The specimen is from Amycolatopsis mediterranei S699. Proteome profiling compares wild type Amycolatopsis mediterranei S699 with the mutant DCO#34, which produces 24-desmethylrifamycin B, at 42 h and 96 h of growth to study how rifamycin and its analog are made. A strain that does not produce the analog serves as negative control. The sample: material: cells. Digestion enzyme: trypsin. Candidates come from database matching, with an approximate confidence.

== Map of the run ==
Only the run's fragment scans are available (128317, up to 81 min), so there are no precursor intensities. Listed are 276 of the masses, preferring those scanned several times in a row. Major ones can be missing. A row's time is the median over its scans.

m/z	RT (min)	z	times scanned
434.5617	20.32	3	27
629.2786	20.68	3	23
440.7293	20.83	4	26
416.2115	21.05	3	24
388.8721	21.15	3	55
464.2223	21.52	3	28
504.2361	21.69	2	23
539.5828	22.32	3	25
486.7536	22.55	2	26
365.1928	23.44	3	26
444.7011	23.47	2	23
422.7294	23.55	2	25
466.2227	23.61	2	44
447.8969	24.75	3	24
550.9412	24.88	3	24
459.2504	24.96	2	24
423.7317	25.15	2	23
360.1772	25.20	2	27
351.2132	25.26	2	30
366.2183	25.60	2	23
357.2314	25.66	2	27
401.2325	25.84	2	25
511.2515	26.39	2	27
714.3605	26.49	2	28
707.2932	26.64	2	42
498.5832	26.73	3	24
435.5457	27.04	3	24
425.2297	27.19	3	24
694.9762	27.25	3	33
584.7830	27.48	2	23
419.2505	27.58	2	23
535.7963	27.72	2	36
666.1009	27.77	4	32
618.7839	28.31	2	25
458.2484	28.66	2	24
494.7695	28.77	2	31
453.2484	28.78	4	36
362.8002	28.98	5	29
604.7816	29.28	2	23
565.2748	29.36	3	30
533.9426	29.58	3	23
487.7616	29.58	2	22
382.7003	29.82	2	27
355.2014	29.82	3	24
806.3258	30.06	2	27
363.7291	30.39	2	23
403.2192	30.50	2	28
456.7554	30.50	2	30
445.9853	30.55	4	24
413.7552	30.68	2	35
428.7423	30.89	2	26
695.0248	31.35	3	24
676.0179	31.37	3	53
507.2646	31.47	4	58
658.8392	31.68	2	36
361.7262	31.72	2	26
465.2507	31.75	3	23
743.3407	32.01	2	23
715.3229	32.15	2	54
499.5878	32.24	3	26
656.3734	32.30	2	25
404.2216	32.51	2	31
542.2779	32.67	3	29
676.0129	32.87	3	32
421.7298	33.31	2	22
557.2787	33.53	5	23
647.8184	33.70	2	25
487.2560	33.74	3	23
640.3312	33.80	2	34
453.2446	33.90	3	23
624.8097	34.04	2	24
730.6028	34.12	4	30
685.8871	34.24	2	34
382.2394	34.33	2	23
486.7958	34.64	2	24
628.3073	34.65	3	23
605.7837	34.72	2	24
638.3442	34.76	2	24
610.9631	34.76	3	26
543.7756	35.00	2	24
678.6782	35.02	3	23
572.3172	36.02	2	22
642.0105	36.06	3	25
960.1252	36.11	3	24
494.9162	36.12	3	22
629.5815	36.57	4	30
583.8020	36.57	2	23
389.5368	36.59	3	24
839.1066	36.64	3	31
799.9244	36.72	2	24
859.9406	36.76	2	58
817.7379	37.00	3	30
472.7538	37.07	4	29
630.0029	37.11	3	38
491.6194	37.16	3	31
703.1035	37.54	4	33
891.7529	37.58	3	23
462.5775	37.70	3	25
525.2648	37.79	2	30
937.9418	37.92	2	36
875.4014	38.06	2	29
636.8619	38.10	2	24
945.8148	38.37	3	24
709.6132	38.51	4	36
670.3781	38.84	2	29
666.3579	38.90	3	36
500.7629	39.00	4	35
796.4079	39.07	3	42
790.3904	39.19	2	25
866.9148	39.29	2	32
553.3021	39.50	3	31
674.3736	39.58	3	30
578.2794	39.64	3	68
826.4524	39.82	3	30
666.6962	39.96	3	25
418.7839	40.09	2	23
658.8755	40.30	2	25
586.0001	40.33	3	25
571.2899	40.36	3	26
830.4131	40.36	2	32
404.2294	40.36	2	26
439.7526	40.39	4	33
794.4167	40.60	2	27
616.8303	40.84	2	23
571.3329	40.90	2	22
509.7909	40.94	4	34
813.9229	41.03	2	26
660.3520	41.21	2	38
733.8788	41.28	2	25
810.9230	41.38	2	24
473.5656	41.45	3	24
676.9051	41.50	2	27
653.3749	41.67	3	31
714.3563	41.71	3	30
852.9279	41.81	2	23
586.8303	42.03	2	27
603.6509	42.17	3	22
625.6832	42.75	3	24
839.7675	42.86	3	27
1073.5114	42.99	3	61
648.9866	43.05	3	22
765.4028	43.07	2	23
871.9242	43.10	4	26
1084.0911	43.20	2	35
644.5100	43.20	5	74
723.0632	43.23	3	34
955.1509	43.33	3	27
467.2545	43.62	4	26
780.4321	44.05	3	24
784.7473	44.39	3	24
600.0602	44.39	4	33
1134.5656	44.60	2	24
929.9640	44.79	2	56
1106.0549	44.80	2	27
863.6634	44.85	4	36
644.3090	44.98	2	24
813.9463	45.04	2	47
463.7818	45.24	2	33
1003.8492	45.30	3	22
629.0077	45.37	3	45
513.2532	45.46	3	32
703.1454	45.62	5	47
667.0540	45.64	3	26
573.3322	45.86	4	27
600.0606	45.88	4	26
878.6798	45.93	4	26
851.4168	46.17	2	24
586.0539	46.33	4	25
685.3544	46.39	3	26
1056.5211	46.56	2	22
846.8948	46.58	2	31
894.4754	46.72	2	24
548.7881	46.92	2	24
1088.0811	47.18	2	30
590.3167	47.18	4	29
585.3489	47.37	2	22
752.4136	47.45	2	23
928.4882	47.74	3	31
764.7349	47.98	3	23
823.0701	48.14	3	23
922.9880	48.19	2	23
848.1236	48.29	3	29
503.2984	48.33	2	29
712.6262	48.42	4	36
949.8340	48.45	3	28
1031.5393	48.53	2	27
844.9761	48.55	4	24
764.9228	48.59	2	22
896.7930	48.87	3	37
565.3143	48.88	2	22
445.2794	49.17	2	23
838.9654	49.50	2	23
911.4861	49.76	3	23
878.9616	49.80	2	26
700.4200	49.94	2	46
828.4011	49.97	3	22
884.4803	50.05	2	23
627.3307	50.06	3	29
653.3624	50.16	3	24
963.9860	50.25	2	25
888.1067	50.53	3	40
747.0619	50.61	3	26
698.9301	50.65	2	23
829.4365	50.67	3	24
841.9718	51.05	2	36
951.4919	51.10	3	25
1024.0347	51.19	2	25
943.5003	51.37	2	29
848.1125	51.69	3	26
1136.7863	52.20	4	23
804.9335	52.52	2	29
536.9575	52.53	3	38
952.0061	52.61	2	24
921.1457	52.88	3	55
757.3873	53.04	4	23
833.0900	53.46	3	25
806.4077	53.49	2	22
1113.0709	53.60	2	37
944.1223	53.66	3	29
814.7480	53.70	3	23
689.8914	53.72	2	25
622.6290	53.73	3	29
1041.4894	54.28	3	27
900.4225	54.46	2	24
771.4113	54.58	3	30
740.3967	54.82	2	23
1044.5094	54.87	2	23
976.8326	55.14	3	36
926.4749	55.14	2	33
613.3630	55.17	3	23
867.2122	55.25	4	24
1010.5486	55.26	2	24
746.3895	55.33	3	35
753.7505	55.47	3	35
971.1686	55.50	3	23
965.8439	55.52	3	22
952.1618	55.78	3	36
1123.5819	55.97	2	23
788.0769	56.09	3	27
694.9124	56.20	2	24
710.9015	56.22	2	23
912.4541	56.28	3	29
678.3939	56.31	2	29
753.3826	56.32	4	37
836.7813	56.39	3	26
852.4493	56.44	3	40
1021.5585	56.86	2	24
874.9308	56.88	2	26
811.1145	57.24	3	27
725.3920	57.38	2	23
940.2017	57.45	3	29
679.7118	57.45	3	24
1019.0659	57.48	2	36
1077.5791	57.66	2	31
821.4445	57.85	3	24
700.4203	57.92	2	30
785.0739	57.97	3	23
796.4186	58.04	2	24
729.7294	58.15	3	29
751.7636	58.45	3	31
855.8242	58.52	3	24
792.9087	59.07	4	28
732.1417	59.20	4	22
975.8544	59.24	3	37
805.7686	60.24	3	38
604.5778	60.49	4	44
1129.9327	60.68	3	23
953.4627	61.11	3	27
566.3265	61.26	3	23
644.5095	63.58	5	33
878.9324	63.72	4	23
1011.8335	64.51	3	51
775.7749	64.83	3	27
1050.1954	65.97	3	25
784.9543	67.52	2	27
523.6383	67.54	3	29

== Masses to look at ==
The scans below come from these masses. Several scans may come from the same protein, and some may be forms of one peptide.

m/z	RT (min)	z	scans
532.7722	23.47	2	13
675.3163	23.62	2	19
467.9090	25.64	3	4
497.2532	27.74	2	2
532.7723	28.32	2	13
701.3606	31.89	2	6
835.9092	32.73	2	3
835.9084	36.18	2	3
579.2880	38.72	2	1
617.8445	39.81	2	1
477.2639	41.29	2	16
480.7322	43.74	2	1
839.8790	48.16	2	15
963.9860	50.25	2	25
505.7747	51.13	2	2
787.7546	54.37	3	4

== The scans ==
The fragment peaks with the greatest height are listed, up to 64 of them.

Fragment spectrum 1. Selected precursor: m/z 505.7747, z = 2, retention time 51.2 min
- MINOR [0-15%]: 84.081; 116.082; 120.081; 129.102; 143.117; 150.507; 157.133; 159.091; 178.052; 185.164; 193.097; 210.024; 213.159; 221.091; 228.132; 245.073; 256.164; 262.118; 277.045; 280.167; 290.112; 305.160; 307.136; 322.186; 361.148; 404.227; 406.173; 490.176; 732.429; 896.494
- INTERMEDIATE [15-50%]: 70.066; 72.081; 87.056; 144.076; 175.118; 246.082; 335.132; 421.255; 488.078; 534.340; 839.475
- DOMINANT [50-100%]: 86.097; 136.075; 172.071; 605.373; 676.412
Peaks accounted for: y1+ +R = 175.118; y2+ +F = 322.186; y3+ +V = 421.255; y4+ +I = 534.340; y5+ +A = 605.373; y6+ +A = 676.412; y7+ +Y = 839.475; y8+ +G = 896.494; b2+ +[+57.0215]-GG = 172.071; b3+ +Y = 335.132; b4+ +A = 406.173; y2-NH3+ = 305.160; y3-NH3+ = 404.227; a1+ = 87.056; a2+ = 144.076; a3+ = 307.136; IV-CO internal = 185.164; GY-CO internal = 193.097; IV internal = 213.159; GY internal = 221.091; AAI internal = 256.164; imm V = 72.081; imm L/I = 86.097; imm F = 120.081; imm Y = 136.075
Possible identities:
  [+57.0215]-GGYAAIVFR: 90%
Protein: YncI copper-binding domain-containing protein (RAM_00475, A0A9R0NQ68)

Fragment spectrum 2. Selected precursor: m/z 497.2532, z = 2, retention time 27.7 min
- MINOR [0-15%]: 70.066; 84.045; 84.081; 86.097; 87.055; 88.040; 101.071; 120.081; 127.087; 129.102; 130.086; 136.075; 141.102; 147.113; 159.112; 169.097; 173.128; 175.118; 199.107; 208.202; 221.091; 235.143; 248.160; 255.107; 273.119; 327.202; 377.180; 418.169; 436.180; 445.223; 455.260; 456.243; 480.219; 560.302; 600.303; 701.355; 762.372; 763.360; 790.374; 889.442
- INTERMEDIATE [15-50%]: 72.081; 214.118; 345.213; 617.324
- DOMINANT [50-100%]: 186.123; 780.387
Peaks accounted for: y1+ +K = 147.113; y2+ +T = 248.160; y3+ +P = 345.213; y5+ +SQ = 560.302; y6+ +G = 617.324; y7+ +Y = 780.387; b2+ +NV = 214.118; b3+ +Y = 377.180; y1-H2O+ = 129.102; y1-NH3+ = 130.086; y3-H2O+ = 327.202; y4-H2O+ = 455.260; y4-NH3+ = 456.243; y6-NH3+ = 600.303; y7-H2O+ = 762.372; y7-NH3+ = 763.360; a1+ = 87.055; a2+ = 186.123; PT internal = 199.107; YG internal = 221.091; GSQ-H2O internal = 255.107; GSQ internal = 273.119; YGSQ internal = 436.180; imm P = 70.066; imm V = 72.081; imm Q-NH3 = 84.045; imm K-NH3 = 84.081; imm Q = 101.071; imm Y = 136.075
Possible identities:
  NVYGSQPTK: 99%
Protein: YncI copper-binding domain-containing protein (RAM_00475, A0A9R0NQ68)

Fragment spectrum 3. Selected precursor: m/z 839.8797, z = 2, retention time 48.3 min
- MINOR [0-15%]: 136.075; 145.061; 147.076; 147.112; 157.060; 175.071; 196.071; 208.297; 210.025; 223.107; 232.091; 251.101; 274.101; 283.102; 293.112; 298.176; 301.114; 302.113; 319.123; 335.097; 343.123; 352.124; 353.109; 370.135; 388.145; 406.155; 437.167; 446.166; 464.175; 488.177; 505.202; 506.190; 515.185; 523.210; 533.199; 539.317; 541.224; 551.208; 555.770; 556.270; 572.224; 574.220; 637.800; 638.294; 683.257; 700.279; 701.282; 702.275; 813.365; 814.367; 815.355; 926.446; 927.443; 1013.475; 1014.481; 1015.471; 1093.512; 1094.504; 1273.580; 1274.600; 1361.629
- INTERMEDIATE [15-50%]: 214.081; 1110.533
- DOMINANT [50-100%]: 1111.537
Peaks accounted for: none made
Possible identities: unknown

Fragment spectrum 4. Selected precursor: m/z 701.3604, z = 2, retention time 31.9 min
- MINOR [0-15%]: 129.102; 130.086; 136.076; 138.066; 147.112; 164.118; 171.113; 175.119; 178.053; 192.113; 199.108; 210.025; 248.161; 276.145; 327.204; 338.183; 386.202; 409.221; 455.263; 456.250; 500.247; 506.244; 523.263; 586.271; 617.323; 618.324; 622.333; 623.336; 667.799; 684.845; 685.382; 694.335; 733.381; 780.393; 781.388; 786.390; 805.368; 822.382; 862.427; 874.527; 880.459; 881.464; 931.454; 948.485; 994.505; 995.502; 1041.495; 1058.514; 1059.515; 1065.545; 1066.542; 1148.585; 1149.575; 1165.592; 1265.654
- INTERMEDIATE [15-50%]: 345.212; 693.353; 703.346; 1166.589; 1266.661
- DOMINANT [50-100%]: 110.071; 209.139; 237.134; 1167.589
Against scan 2, the neutral mass is about 408.21 Da heavier. Recurring here: that scan's y1+, y2+, y3+, y6+ and y7+. Shifted by that mass: that scan's b2+ to 622.333 (b6+ here).
Peaks accounted for: y1+ +K = 147.112; y2+ +T = 248.161; y3+ +P = 345.212; y6+ +GSQ = 617.323; y7+ +Y = 780.393; y11+ = 1165.592; b2+ +HV = 237.134; b3+ +T = 338.183; b4+ +A = 409.221; b5+ +N = 523.263; b6+ +V = 622.333; y1-H2O+ = 129.102; y1-NH3+ = 130.086; y3-H2O+ = 327.204; y4-H2O+ = 455.263; y4-NH3+ = 456.250; y8-NH3+ = 862.427; b5-NH3+ = 506.244; a2+ = 209.139; PT-CO internal = 171.113; PT internal = 199.108; VTAN internal = 386.202; imm H = 110.071; imm Y = 136.076
Possible identities:
  HVTANVYGSQPTK: 99%
Protein: YncI copper-binding domain-containing protein (RAM_00475, A0A9R0NQ68)

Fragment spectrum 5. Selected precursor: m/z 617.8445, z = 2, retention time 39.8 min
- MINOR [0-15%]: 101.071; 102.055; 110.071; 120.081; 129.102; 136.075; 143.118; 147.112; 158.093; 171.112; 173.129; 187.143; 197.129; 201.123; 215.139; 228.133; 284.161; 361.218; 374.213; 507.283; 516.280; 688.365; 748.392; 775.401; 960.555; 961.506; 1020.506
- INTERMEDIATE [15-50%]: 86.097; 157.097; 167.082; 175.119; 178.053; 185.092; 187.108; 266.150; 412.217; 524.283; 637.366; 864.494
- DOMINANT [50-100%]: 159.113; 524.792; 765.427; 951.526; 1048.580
Peaks accounted for: y1+ +R = 175.119; y3+ +SV = 361.218; y4+ +Y = 524.283; y5+ +L = 637.366; y6+ +Q = 765.427; y7+ +V = 864.494; y8+ +S = 951.526; y9+ +P = 1048.580; y9++ = 524.792; b2+ +SV = 187.108; b3+ +P = 284.161; b9+ = 961.506; y1-NH3+ = 158.093; y6-NH3+ = 748.392; y6-H2O++ = 374.213; y9-NH3++ = 516.280; b3-H2O+ = 266.150; a2+ = 159.113; PS-CO internal = 157.097; PS-H2O internal = 167.082; PS internal = 185.092; VP internal = 197.129; VQ internal = 228.133; PSVQ internal = 412.217; PSVQLY internal = 688.365; imm L/I = 86.097; imm Q = 101.071; imm Y = 136.075
Possible identities:
  SVPSVQLYSVR: 99%
Protein: Xylose isomerase (RAM_29975, A0A9R0P1F3)

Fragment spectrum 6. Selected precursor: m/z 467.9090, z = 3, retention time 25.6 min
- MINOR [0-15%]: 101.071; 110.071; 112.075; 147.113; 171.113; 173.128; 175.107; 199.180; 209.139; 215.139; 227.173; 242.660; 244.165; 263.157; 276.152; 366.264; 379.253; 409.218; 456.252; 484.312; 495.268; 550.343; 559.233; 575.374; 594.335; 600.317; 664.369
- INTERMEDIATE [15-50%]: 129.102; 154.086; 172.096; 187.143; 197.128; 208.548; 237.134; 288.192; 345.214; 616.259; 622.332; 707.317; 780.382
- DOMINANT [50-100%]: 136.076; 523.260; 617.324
The same neutral mass as scan 4, in a different charge state, but 6 min earlier. The peaks in common include scan 4's b2+, b4+, b5+, b6+, y1+, y3+, y6+ and y7+.
Peaks accounted for: y1+ +K = 147.113; y3+ +PT = 345.214; y6+ +GSQ = 617.324; y7+ +Y = 780.382; b2+ +HV = 237.134; b4+ +TA = 409.218; b5+ +N = 523.260; b6+ +V = 622.332; y1-H2O+ = 129.102; a2+ = 209.139; a5+ = 495.268; a6+ = 594.335; imm Q = 101.071; imm H = 110.071; imm Y = 136.076
Possible identities:
  HVTANVYGSQPTK: 99%
Protein: YncI copper-binding domain-containing protein (RAM_00475, A0A9R0NQ68)

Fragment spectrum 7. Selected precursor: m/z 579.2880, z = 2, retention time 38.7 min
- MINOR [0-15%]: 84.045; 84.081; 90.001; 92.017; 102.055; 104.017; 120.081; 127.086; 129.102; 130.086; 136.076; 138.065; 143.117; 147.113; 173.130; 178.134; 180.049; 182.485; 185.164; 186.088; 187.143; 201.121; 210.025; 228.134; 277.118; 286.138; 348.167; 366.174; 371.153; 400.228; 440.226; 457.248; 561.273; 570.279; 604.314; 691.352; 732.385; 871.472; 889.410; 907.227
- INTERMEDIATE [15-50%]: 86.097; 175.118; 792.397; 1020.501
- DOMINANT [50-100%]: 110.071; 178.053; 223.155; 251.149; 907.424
Peaks accounted for: y1+ +R = 175.118; y4+ +PGA = 400.228; y5+ +G = 457.248; y6+ +F = 604.314; y7+ +S = 691.352; y8+ +T = 792.397; y9+ +D = 907.424; y10+ +L = 1020.501; b2+ +HL = 251.149; b3+ +D = 366.174; y5-NH3+ = 440.226; y9-H2O+ = 889.410; b3-H2O+ = 348.167; a2+ = 223.155; prec-H2O++ = 570.279; imm L/I = 86.097; imm H = 110.071; imm F = 120.081
Possible identities:
  HLDTSFGPGAR: 99%
Protein: SnoaL-like domain-containing protein (RAM_14200, A0A9R0NVD4)

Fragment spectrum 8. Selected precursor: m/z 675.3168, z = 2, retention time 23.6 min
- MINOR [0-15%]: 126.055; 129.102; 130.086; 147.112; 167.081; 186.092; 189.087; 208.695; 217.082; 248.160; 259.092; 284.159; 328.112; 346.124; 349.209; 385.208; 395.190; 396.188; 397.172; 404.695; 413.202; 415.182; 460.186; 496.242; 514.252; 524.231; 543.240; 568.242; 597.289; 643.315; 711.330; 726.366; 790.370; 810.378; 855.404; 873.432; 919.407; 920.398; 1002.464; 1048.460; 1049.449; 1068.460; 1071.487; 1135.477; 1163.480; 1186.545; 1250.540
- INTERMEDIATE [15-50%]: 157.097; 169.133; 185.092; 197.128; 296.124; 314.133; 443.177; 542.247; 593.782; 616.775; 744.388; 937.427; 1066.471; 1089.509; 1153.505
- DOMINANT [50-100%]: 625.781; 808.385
Peaks accounted for: y1+ +K = 147.112; y2+ +T = 248.160; y3+ +T = 349.209; y4+ +M[+15.9949] = 496.242; y5+ +T = 597.289; y6+ +N = 711.330; y7+ +P = 808.385; y7++ = 404.695; y8+ +E = 937.427; y9+ +E = 1066.471; y10+ +S = 1153.505; y11++ +P = 625.781; b2+ +VP = 197.128; b3+ +S = 284.159; b4+ +E = 413.202; b5+ +E = 542.247; y1-H2O+ = 129.102; y1-NH3+ = 130.086; y7-CH4SO+ = 744.388; y7-H2O+ = 790.370; y8-CH4SO+ = 873.432; y8-NH3+ = 920.398; y9-H2O+ = 1048.460; y9-NH3+ = 1049.449; y10-CH4SO+ = 1089.509; y11-CH4SO++ = 593.782; y11-H2O++ = 616.775; b4-H2O+ = 395.190; b5-H2O+ = 524.231; a2+ = 169.133; a4+ = 385.208; a5+ = 514.252; prec-CH4SO++ = 643.315; PS-CO internal = 157.097; PS-H2O internal = 167.081; PS internal = 185.092; SE-CO internal = 189.087; SE internal = 217.082; EE internal = 259.092; PSE-H2O internal = 296.124; PSE internal = 314.133; SEE-H2O internal = 328.112; SEE internal = 346.124; PSEE internal = 443.177; PNTM[+15.9949] internal = 460.186
Possible identities:
  VPSEEPNTM[+15.9949]TTK: 99%
Protein: YncI copper-binding domain-containing protein (RAM_00475, A0A9R0NQ68)

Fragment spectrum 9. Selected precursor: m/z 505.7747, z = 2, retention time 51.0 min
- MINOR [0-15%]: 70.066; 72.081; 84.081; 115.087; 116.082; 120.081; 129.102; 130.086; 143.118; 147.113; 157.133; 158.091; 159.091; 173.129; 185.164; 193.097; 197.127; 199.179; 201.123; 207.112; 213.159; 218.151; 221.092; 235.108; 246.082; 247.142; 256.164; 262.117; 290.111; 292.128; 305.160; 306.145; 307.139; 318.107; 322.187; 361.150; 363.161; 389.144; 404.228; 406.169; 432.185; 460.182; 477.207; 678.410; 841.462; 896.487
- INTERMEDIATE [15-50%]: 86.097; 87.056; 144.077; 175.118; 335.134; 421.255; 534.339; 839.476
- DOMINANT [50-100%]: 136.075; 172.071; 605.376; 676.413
Same precursor as scan 1 and at about the same time. The peaks in common include that scan's b4+, y1+, y2+, y3+, y4+, y5+, y6+ and y7+.
Peaks accounted for: y1+ +R = 175.118; y2+ +F = 322.187; y3+ +V = 421.255; y4+ +I = 534.339; y5+ +A = 605.376; y6+ +A = 676.413; y7+ +Y = 839.476; b2+ +[+57.0215]-GG = 172.071; b3+ +Y = 335.134; b4+ +A = 406.169; b5+ +A = 477.207; y1-NH3+ = 158.091; y2-NH3+ = 305.160; y3-NH3+ = 404.228; a1+ = 87.056; a2+ = 144.077; a3+ = 307.139; IV-CO internal = 185.164; GY-CO internal = 193.097; YA-CO internal = 207.112; IV internal = 213.159; GY internal = 221.092; YA internal = 235.108; VF internal = 247.142; AAI internal = 256.164; GYA internal = 292.128; YAA internal = 306.145; imm V = 72.081; imm L/I = 86.097; imm F = 120.081; imm Y = 136.075
Possible identities:
  [+57.0215]-GGYAAIVFR: 65%
Protein: YncI copper-binding domain-containing protein (RAM_00475, A0A9R0NQ68), if the peptide is right

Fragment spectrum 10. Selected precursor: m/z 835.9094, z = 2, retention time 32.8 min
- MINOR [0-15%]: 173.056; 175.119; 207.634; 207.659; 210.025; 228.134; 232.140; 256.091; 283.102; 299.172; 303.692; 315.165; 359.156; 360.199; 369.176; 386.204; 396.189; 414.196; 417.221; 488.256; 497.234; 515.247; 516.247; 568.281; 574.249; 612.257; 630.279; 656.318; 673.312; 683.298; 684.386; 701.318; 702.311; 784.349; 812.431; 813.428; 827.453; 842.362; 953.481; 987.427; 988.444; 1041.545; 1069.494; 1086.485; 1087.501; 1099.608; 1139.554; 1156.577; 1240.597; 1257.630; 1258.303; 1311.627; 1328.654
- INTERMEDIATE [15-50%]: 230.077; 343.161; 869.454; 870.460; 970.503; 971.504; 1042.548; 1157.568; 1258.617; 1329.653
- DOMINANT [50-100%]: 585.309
Peaks accounted for: y1+ +R = 175.119; y2+ +G = 232.140; y3+ +Q = 360.199; y4+ +G = 417.221; y5+ +A = 488.256; y6+ +P = 585.309; y7+ +V = 684.386; y8+ +Q = 812.431; y9+ +G = 869.454; y10+ +T = 970.503; y11+ +A = 1041.545; y12+ +D = 1156.577; y13+ +T = 1257.630; y14+ +A = 1328.654; b2+ +DG = 173.056; b3+ +G = 230.077; b4+ +L = 343.161; b5+ +A = 414.196; b6+ +T = 515.247; b7+ +D = 630.279; b8+ +A = 701.318; b11+ +TGQ = 987.427; b12+ +V = 1086.485; b15+ +PAG = 1311.627; y6-NH3+ = 568.281; y10-NH3+ = 953.481; y12-NH3+ = 1139.554; y13-NH3+ = 1240.597; y14-NH3++ = 656.318; b5-H2O+ = 396.189; b6-H2O+ = 497.234; b7-H2O+ = 612.257; b8-H2O+ = 683.298; b9-H2O+ = 784.349; b12-NH3+ = 1069.494; a4+ = 315.165; a5+ = 386.204; a8+ = 673.312; QV internal = 228.134; GGLA internal = 299.172; ATDA internal = 359.156
Possible identities:
  DGGLATDATGQVPAGQGR: 99%
Protein: Xylose isomerase (RAM_29975, A0A9R0P1F3)

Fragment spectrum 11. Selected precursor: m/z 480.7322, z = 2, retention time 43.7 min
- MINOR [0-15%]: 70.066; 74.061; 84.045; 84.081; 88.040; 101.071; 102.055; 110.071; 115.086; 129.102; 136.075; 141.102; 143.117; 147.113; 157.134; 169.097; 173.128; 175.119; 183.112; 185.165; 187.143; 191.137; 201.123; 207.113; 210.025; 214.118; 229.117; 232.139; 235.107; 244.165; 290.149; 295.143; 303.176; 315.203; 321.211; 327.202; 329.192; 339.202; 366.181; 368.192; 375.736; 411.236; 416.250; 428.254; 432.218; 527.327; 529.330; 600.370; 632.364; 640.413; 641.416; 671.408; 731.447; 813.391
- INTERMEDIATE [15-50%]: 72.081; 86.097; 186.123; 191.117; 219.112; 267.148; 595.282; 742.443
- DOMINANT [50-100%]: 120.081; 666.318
Peaks accounted for: y1+ +R = 175.119; y2+ +G = 232.139; y3+ +A = 303.176; y4+ +E = 432.218; y5+ +Y = 595.282; y6+ +A = 666.318; y7+ +F = 813.391; b2+ +FF = 295.143; b3+ +A = 366.181; a2+ = 267.148; AY-CO internal = 207.113; AY internal = 235.107; imm E-H2O = 84.045; imm E = 102.055; imm F = 120.081; imm Y = 136.075
Possible identities:
  FFAYEAGR: 99%
Protein: SnoaL-like domain-containing protein (RAM_14200, A0A9R0NVD4)
Another precursor seems to contribute: AFAAALTAPK [z=2] - y1+ = 147.113; b2+ = 219.112; y2+ = 244.165; b3+ = 290.149; y3+ = 315.203; y4+ = 416.250; y5+ = 529.330; y6+ = 600.370; y7+ = 671.408; y8+ = 742.443

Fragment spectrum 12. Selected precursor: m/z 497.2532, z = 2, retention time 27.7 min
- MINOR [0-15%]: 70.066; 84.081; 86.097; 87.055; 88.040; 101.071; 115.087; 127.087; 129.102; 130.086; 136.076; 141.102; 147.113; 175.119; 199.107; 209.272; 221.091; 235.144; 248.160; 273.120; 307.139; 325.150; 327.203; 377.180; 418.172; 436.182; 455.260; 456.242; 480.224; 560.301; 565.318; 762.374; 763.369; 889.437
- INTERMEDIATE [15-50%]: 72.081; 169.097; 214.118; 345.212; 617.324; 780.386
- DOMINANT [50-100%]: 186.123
Same precursor as scan 2 and at about the same time. Shared peaks include that scan's b2+, b3+, y1+, y2+, y3+, y5+, y6+ and y7+.
Peaks accounted for: y1+ +K = 147.113; y2+ +T = 248.160; y3+ +P = 345.212; y5+ +SQ = 560.301; y6+ +G = 617.324; y7+ +Y = 780.386; b2+ +NV = 214.118; b3+ +Y = 377.180; y1-H2O+ = 129.102; y1-NH3+ = 130.086; y3-H2O+ = 327.203; y4-H2O+ = 455.260; y4-NH3+ = 456.242; y7-H2O+ = 762.374; a1+ = 87.055; a2+ = 186.123; PT internal = 199.107; YG internal = 221.091; GSQ internal = 273.120; YGSQ internal = 436.182; imm P = 70.066; imm V = 72.081; imm K-NH3 = 84.081; imm Q = 101.071; imm Y = 136.076
Possible identities:
  NVYGSQPTK: 99%
Protein: YncI copper-binding domain-containing protein (RAM_00475, A0A9R0NQ68)

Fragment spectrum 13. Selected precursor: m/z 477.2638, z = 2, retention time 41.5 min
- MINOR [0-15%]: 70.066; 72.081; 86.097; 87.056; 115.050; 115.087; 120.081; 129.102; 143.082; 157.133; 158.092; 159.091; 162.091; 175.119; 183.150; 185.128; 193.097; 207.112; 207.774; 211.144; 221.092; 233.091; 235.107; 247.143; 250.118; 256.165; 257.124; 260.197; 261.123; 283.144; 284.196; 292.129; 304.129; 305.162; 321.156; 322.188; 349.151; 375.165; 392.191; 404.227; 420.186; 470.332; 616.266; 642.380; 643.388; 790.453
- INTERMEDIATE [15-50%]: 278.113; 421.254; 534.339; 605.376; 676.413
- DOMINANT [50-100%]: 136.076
Against scan 1, the neutral mass is about 57.02 Da lighter. Recurring here: scan 1's y1+, y2+, y3+, y4+, y5+ and y6+. Shifted by that mass: that scan's b2+ to 115.050, b3+ to 278.113, b4+ to 349.151.
Peaks accounted for: y1+ +R = 175.119; y2+ +F = 322.188; y3+ +V = 421.254; y4+ +I = 534.339; y5+ +A = 605.376; y6+ +A = 676.413; b2+ +GG = 115.050; b3+ +Y = 278.113; b4+ +A = 349.151; b5+ +A = 420.186; y1-NH3+ = 158.092; y2-NH3+ = 305.162; y3-NH3+ = 404.227; a2+ = 87.056; a3+ = 250.118; a4+ = 321.156; a5+ = 392.191; AA-CO internal = 115.087; AA internal = 143.082; AI-CO internal = 157.133; AI internal = 185.128; GY-CO internal = 193.097; YA-CO internal = 207.112; GY internal = 221.092; YA internal = 235.107; VF internal = 247.143; AAI internal = 256.165; AIV internal = 284.196; GYA internal = 292.129; imm V = 72.081; imm L/I = 86.097; imm F = 120.081; imm Y = 136.076
Possible identities:
  GGYAAIVFR: 99%
Protein: YncI copper-binding domain-containing protein (RAM_00475, A0A9R0NQ68)

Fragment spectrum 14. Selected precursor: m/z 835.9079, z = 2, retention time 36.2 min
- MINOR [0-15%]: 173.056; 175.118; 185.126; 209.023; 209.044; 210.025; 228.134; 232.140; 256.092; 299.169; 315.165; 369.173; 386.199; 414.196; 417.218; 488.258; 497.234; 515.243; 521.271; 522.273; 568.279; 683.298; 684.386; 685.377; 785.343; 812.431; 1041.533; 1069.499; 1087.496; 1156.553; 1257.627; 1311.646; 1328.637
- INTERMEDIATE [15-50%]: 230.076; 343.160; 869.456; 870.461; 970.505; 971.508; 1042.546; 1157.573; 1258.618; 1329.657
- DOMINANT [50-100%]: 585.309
Same precursor as scan 10, but 3 min later. Recurring here: that scan's y7+, y8+, y9+, y10+, y11+, y12+, y13+ and y14+.
Peaks accounted for: y1+ +R = 175.118; y2+ +G = 232.140; y4+ +GQ = 417.218; y5+ +A = 488.258; y6+ +P = 585.309; y7+ +V = 684.386; y8+ +Q = 812.431; y9+ +G = 869.456; y10+ +T = 970.505; y11+ +A = 1041.533; y11++ = 521.271; y12+ +D = 1156.553; y13+ +T = 1257.627; y14+ +A = 1328.637; b2+ +DG = 173.056; b3+ +G = 230.076; b4+ +L = 343.160; b5+ +A = 414.196; b6+ +T = 515.243; y6-NH3+ = 568.279; y14-NH3+ = 1311.646; b6-H2O+ = 497.234; b8-H2O+ = 683.298; a4+ = 315.165; a5+ = 386.199; LA internal = 185.126; QV internal = 228.134; GGLA internal = 299.169
Possible identities:
  DGGLATDATGQVPAGQGR: 99%
Protein: Xylose isomerase (RAM_29975, A0A9R0P1F3)

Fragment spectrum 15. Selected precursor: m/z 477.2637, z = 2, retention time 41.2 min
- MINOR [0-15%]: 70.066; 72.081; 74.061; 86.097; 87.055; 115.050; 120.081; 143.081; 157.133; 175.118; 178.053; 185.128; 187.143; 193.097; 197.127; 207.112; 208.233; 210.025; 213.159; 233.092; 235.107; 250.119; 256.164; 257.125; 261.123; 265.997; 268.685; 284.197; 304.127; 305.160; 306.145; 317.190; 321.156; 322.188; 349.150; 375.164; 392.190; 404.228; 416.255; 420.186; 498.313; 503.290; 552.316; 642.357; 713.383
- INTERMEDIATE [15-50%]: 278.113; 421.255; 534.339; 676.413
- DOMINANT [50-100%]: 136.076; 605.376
Same precursor as scan 13 and at about the same time. The peaks in common include that scan's b4+, b5+, y1+, y2+, y3+, y4+, y5+ and y6+.
Peaks accounted for: y1+ +R = 175.118; y2+ +F = 322.188; y3+ +V = 421.255; y4+ +I = 534.339; y5+ +A = 605.376; y6+ +A = 676.413; b2+ +GG = 115.050; b3+ +Y = 278.113; b4+ +A = 349.150; b5+ +A = 420.186; y2-NH3+ = 305.160; y3-NH3+ = 404.228; a2+ = 87.055; a3+ = 250.119; a4+ = 321.156; a5+ = 392.190; AA internal = 143.081; AI-CO internal = 157.133; AI internal = 185.128; YA-CO internal = 207.112; IV internal = 213.159; YA internal = 235.107; AAI internal = 256.164; AIV internal = 284.197; YAA internal = 306.145; imm V = 72.081; imm L/I = 86.097; imm F = 120.081; imm Y = 136.076
Possible identities:
  GGYAAIVFR: 99%
Protein: YncI copper-binding domain-containing protein (RAM_00475, A0A9R0NQ68)

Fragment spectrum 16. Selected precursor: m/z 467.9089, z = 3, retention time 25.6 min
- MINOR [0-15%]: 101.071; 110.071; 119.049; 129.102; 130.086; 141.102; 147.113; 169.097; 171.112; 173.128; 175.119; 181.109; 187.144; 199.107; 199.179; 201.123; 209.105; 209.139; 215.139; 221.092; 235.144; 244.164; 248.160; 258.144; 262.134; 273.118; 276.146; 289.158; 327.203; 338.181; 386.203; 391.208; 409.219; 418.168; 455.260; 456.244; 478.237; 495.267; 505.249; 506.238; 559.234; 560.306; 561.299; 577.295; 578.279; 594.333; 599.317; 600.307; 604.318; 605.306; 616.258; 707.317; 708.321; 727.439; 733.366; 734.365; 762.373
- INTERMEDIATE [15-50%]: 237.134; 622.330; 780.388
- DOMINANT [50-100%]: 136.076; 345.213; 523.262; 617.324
Same precursor as scan 6 and at about the same time. Recurring here: that scan's b2+, b4+, b5+, b6+, y1+, y3+, y6+ and y7+.
Peaks accounted for: y1+ +K = 147.113; y2+ +T = 248.160; y3+ +P = 345.213; y5+ +SQ = 560.306; y6+ +G = 617.324; y7+ +Y = 780.388; b2+ +HV = 237.134; b3+ +T = 338.181; b4+ +A = 409.219; b5+ +N = 523.262; b5++ = 262.134; b6+ +V = 622.330; y1-H2O+ = 129.102; y1-NH3+ = 130.086; y3-H2O+ = 327.203; y4-H2O+ = 455.260; y4-NH3+ = 456.244; y6-H2O+ = 599.317; y7-H2O+ = 762.373; b4-H2O+ = 391.208; b5-H2O+ = 505.249; b5-NH3+ = 506.238; b6-H2O+ = 604.318; b6-NH3+ = 605.306; a2+ = 209.139; a5+ = 495.267; a6+ = 594.333; PT-CO internal = 171.112; VT-CO internal = 173.128; PT internal = 199.107; VT internal = 201.123; YG internal = 221.092; GSQ internal = 273.118; VTAN internal = 386.203; imm Q = 101.071; imm H = 110.071; imm Y = 136.076
Possible identities:
  HVTANVYGSQPTK: 99%
Protein: YncI copper-binding domain-containing protein (RAM_00475, A0A9R0NQ68)

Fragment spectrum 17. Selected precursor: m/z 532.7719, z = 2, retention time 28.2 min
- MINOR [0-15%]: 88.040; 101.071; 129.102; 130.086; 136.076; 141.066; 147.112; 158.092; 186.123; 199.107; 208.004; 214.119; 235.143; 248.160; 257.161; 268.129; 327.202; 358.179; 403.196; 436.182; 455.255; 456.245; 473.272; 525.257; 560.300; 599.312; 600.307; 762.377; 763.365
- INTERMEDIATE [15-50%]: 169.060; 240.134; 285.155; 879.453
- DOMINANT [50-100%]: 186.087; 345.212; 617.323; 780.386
Relative to scan 2, the neutral mass is about 71.04 Da heavier. Recurring here: that scan's y1+, y2+, y3+, y5+, y6+ and y7+. Shifted by that mass: that scan's b2+ to 285.155 (b3+ here).
Peaks accounted for: y1+ +K = 147.112; y2+ +T = 248.160; y3+ +P = 345.212; y4+ +Q = 473.272; y5+ +S = 560.300; y6+ +G = 617.323; y7+ +Y = 780.386; y8+ +V = 879.453; b2+ +AN = 186.087; b3+ +V = 285.155; y1-H2O+ = 129.102; y1-NH3+ = 130.086; y3-H2O+ = 327.202; y4-H2O+ = 455.255; y4-NH3+ = 456.245; y6-H2O+ = 599.312; y7-H2O+ = 762.377; y7-NH3+ = 763.365; b2-NH3+ = 169.060; b3-NH3+ = 268.129; a2+ = 158.092; a3+ = 257.161; NV-CO internal = 186.123; PT internal = 199.107; NV internal = 214.119; YGSQ internal = 436.182; imm Q = 101.071; imm Y = 136.076
Possible identities:
  ANVYGSQPTK: 99%
Protein: YncI copper-binding domain-containing protein (RAM_00475, A0A9R0NQ68)

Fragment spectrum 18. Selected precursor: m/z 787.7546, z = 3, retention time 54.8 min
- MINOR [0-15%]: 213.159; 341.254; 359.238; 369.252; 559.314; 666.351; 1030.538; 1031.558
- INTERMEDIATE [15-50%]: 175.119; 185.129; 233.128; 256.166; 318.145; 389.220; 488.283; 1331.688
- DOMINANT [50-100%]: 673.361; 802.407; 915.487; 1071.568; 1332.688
Peaks accounted for: y1+ +R = 175.119; y3+ +AL = 359.238; y4+ +E = 488.283; y5+ +A = 559.314; y6+ +N = 673.361; y7+ +E = 802.407; y8+ +L = 915.487; y10+ +GV = 1071.568; y12+ +PY = 1331.688; y12++ = 666.351; b2+ +LA = 185.129; b3+ +A = 256.166; b4+ +I = 369.252; b10+ = 1030.538; a4+ = 341.254; VL internal = 213.159; PYG internal = 318.145; AIGF internal = 389.220; y12+ 13C = 1332.688
Possible identities:
  LAAIGFTQVEPYGVLENAEALR: 99%
Protein: Xylose isomerase (RAM_29975, A0A9R0P1F3)

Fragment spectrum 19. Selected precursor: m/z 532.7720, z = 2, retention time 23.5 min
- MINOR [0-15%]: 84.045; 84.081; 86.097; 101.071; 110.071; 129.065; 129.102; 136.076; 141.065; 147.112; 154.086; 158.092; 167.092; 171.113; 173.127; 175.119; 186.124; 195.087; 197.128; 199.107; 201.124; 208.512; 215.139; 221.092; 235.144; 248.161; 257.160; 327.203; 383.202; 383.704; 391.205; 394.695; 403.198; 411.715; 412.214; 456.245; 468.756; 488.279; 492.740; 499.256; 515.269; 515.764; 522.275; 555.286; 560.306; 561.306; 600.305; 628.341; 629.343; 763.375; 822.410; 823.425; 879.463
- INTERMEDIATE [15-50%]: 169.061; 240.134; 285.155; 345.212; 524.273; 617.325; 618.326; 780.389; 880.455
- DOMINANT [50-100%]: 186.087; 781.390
The same precursor as scan 17, but 5 min earlier. The peaks in common include scan 17's b3+, y1+, y2+, y3+, y5+, y6+, y7+ and y8+.
Peaks accounted for: y1+ +K = 147.112; y2+ +T = 248.161; y3+ +P = 345.212; y5+ +SQ = 560.306; y6+ +G = 617.325; y7+ +Y = 780.389; y8+ +V = 879.463; b2+ +AN = 186.087; b3+ +V = 285.155; y1-H2O+ = 129.102; y3-H2O+ = 327.203; y4-NH3+ = 456.245; y6-NH3+ = 600.305; y7-NH3+ = 763.375; b2-NH3+ = 169.061; a2+ = 158.092; a3+ = 257.160; PT-CO internal = 171.113; PT internal = 199.107; YG internal = 221.092; imm Q-NH3 = 84.045; imm K-NH3 = 84.081; imm Q = 101.071; imm Y = 136.076
Possible identities:
  ANVYGSQPTK: 99%
Protein: YncI copper-binding domain-containing protein (RAM_00475, A0A9R0NQ68)

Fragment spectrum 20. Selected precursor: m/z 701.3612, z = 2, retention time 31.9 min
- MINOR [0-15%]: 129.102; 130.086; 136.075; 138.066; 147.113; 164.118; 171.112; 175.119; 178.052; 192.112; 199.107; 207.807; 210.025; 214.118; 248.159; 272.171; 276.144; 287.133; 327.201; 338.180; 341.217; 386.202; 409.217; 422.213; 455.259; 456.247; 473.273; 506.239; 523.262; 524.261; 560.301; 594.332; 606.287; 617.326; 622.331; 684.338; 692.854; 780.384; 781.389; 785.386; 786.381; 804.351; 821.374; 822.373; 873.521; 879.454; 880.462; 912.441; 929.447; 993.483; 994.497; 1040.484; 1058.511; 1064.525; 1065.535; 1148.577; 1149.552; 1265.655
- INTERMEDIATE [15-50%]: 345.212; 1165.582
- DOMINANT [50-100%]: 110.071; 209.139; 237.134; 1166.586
The same precursor as scan 4 and at about the same time. Shared peaks include scan 4's b5+, b6+, y1+, y2+, y3+, y6+, y7+ and y11+.
Peaks accounted for: y1+ +K = 147.113; y2+ +T = 248.159; y3+ +P = 345.212; y4+ +Q = 473.273; y5+ +S = 560.301; y6+ +G = 617.326; y7+ +Y = 780.384; y8+ +V = 879.454; y9+ +N = 993.483; y10+ +A = 1064.525; y11+ +T = 1165.582; b2+ +HV = 237.134; b3+ +T = 338.180; b4+ +A = 409.217; b5+ +N = 523.262; b6+ +V = 622.331; b7+ +Y = 785.386; b9+ +GS = 929.447; y1-H2O+ = 129.102; y1-NH3+ = 130.086; y3-H2O+ = 327.201; y4-H2O+ = 455.259; y4-NH3+ = 456.247; y10-NH3++ = 524.261; b5-NH3+ = 506.239; b10-NH3+ = 1040.484; a2+ = 209.139; a6+ = 594.332; prec-NH3++ = 692.854; PT-CO internal = 171.112; PT internal = 199.107; NV internal = 214.118; TAN internal = 287.133; VTAN internal = 386.202; imm H = 110.071; imm Y = 136.075
Possible identities:
  HVTANVYGSQPTK: 99%
Protein: YncI copper-binding domain-containing protein (RAM_00475, A0A9R0NQ68)

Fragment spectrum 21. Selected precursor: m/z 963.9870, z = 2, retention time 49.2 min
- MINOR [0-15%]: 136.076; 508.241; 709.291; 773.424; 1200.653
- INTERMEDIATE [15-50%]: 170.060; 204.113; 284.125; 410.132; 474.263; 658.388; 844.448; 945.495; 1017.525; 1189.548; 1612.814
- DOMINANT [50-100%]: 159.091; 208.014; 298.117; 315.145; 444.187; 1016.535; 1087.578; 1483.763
Peaks accounted for: y5+ = 474.263; y7+ +AL = 658.388; y8+ +D = 773.424; y9+ +A = 844.448; y10+ +T = 945.495; y11+ +A = 1016.535; y12+ +A = 1087.578; y13+ +I = 1200.653; y16+ +PAD = 1483.763; y17+ +E = 1612.814; b2+ +WQ = 315.145; b3+ +E = 444.187; b2-NH3+ = 298.117; b6-H2O+ = 709.291; PAD internal = 284.125; imm W = 159.091
Possible identities:
  WQEPADIAATADALNAAAK: 90%
Protein: Xylose isomerase (RAM_29975, A0A9R0P1F3)

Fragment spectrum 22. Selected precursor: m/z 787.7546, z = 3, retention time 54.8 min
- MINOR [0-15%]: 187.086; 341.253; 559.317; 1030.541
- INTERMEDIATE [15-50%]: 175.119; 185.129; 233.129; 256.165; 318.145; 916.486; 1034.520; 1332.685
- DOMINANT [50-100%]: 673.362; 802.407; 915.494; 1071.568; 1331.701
Same precursor as scan 18 and at about the same time. Recurring here: scan 18's b10+, y1+, y5+, y6+, y7+, y8+, y10+ and y12+.
Peaks accounted for: y1+ +R = 175.119; y5+ = 559.317; y6+ +N = 673.362; y7+ +E = 802.407; y8+ +L = 915.494; y10+ +GV = 1071.568; y12+ +PY = 1331.701; b2+ +LA = 185.129; b3+ +A = 256.165; b10+ = 1030.541; PYG internal = 318.145
Possible identities:
  LAAIGFTQVEPYGVLENAEALR: 90%
Protein: Xylose isomerase (RAM_29975, A0A9R0P1F3)

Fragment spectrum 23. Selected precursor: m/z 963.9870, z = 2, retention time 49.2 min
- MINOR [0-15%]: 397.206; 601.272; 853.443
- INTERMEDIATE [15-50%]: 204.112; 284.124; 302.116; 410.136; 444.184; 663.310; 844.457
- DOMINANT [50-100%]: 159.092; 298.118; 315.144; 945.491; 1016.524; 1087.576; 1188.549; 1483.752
Same precursor as scan 21 and at about the same time. Shared peaks include that scan's b2+, b3+, y9+, y10+, y11+, y12+ and y16+.
Peaks accounted for: y9+ = 844.457; y10+ +T = 945.491; y11+ +A = 1016.524; y12+ +A = 1087.576; y16+ = 1483.752; b2+ +WQ = 315.144; b3+ +E = 444.184; b2-NH3+ = 298.118; PAD internal = 284.124; PADI internal = 397.206; imm W = 159.092
Possible identities:
  WQEPADIAATADALNAAAK: 90%
Protein: Xylose isomerase (RAM_29975, A0A9R0P1F3)

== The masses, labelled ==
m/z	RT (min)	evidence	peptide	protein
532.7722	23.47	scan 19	ANVYGSQPTK	YncI copper-binding domain-containing protein (A0A9R0NQ68)
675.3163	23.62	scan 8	VPSEEPNTM[+15.9949]TTK	YncI copper-binding domain-containing protein (A0A9R0NQ68)
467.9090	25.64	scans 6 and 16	HVTANVYGSQPTK	YncI copper-binding domain-containing protein (A0A9R0NQ68)
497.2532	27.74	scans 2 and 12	NVYGSQPTK	YncI copper-binding domain-containing protein (A0A9R0NQ68)
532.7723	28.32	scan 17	ANVYGSQPTK	YncI copper-binding domain-containing protein (A0A9R0NQ68)
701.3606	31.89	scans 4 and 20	HVTANVYGSQPTK	YncI copper-binding domain-containing protein (A0A9R0NQ68)
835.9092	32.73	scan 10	DGGLATDATGQVPAGQGR	Xylose isomerase (A0A9R0P1F3)
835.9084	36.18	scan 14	DGGLATDATGQVPAGQGR	Xylose isomerase (A0A9R0P1F3)
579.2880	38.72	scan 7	HLDTSFGPGAR	SnoaL-like domain-containing protein (A0A9R0NVD4)
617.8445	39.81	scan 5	SVPSVQLYSVR	Xylose isomerase (A0A9R0P1F3)
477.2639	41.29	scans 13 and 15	GGYAAIVFR	YncI copper-binding domain-containing protein (A0A9R0NQ68)
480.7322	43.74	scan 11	FFAYEAGR	SnoaL-like domain-containing protein (A0A9R0NVD4)
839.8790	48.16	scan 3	unknown	-
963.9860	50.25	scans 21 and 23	WQEPADIAATADALNAAAK	Xylose isomerase (A0A9R0P1F3)
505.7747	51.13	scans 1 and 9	[+57.0215]-GGYAAIVFR	YncI copper-binding domain-containing protein (A0A9R0NQ68)
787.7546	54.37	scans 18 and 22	LAAIGFTQVEPYGVLENAEALR	Xylose isomerase (A0A9R0P1F3)

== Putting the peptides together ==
- Scans 1, 2, 4, 6, 8, 12, 13, 15, 16, 17, 19 and 20: 5 peptides of YncI copper-binding domain-containing protein (RAM_00475, A0A9R0NQ68). These scans cover residues 30-63 of its 255 residues. Scan 9 may belong here too.
- Scans 5, 10, 14, 18, 21, 22 and 23: 4 peptides of Xylose isomerase (RAM_29975, A0A9R0P1F3). These scans cover residues 2-12, 26-47, 94-112 and 185-202 of its 244 residues.
- Scans 7 and 11: 2 peptides of SnoaL-like domain-containing protein (RAM_14200, A0A9R0NVD4). These scans cover residues 4-14 and 128-135 of its 160 residues.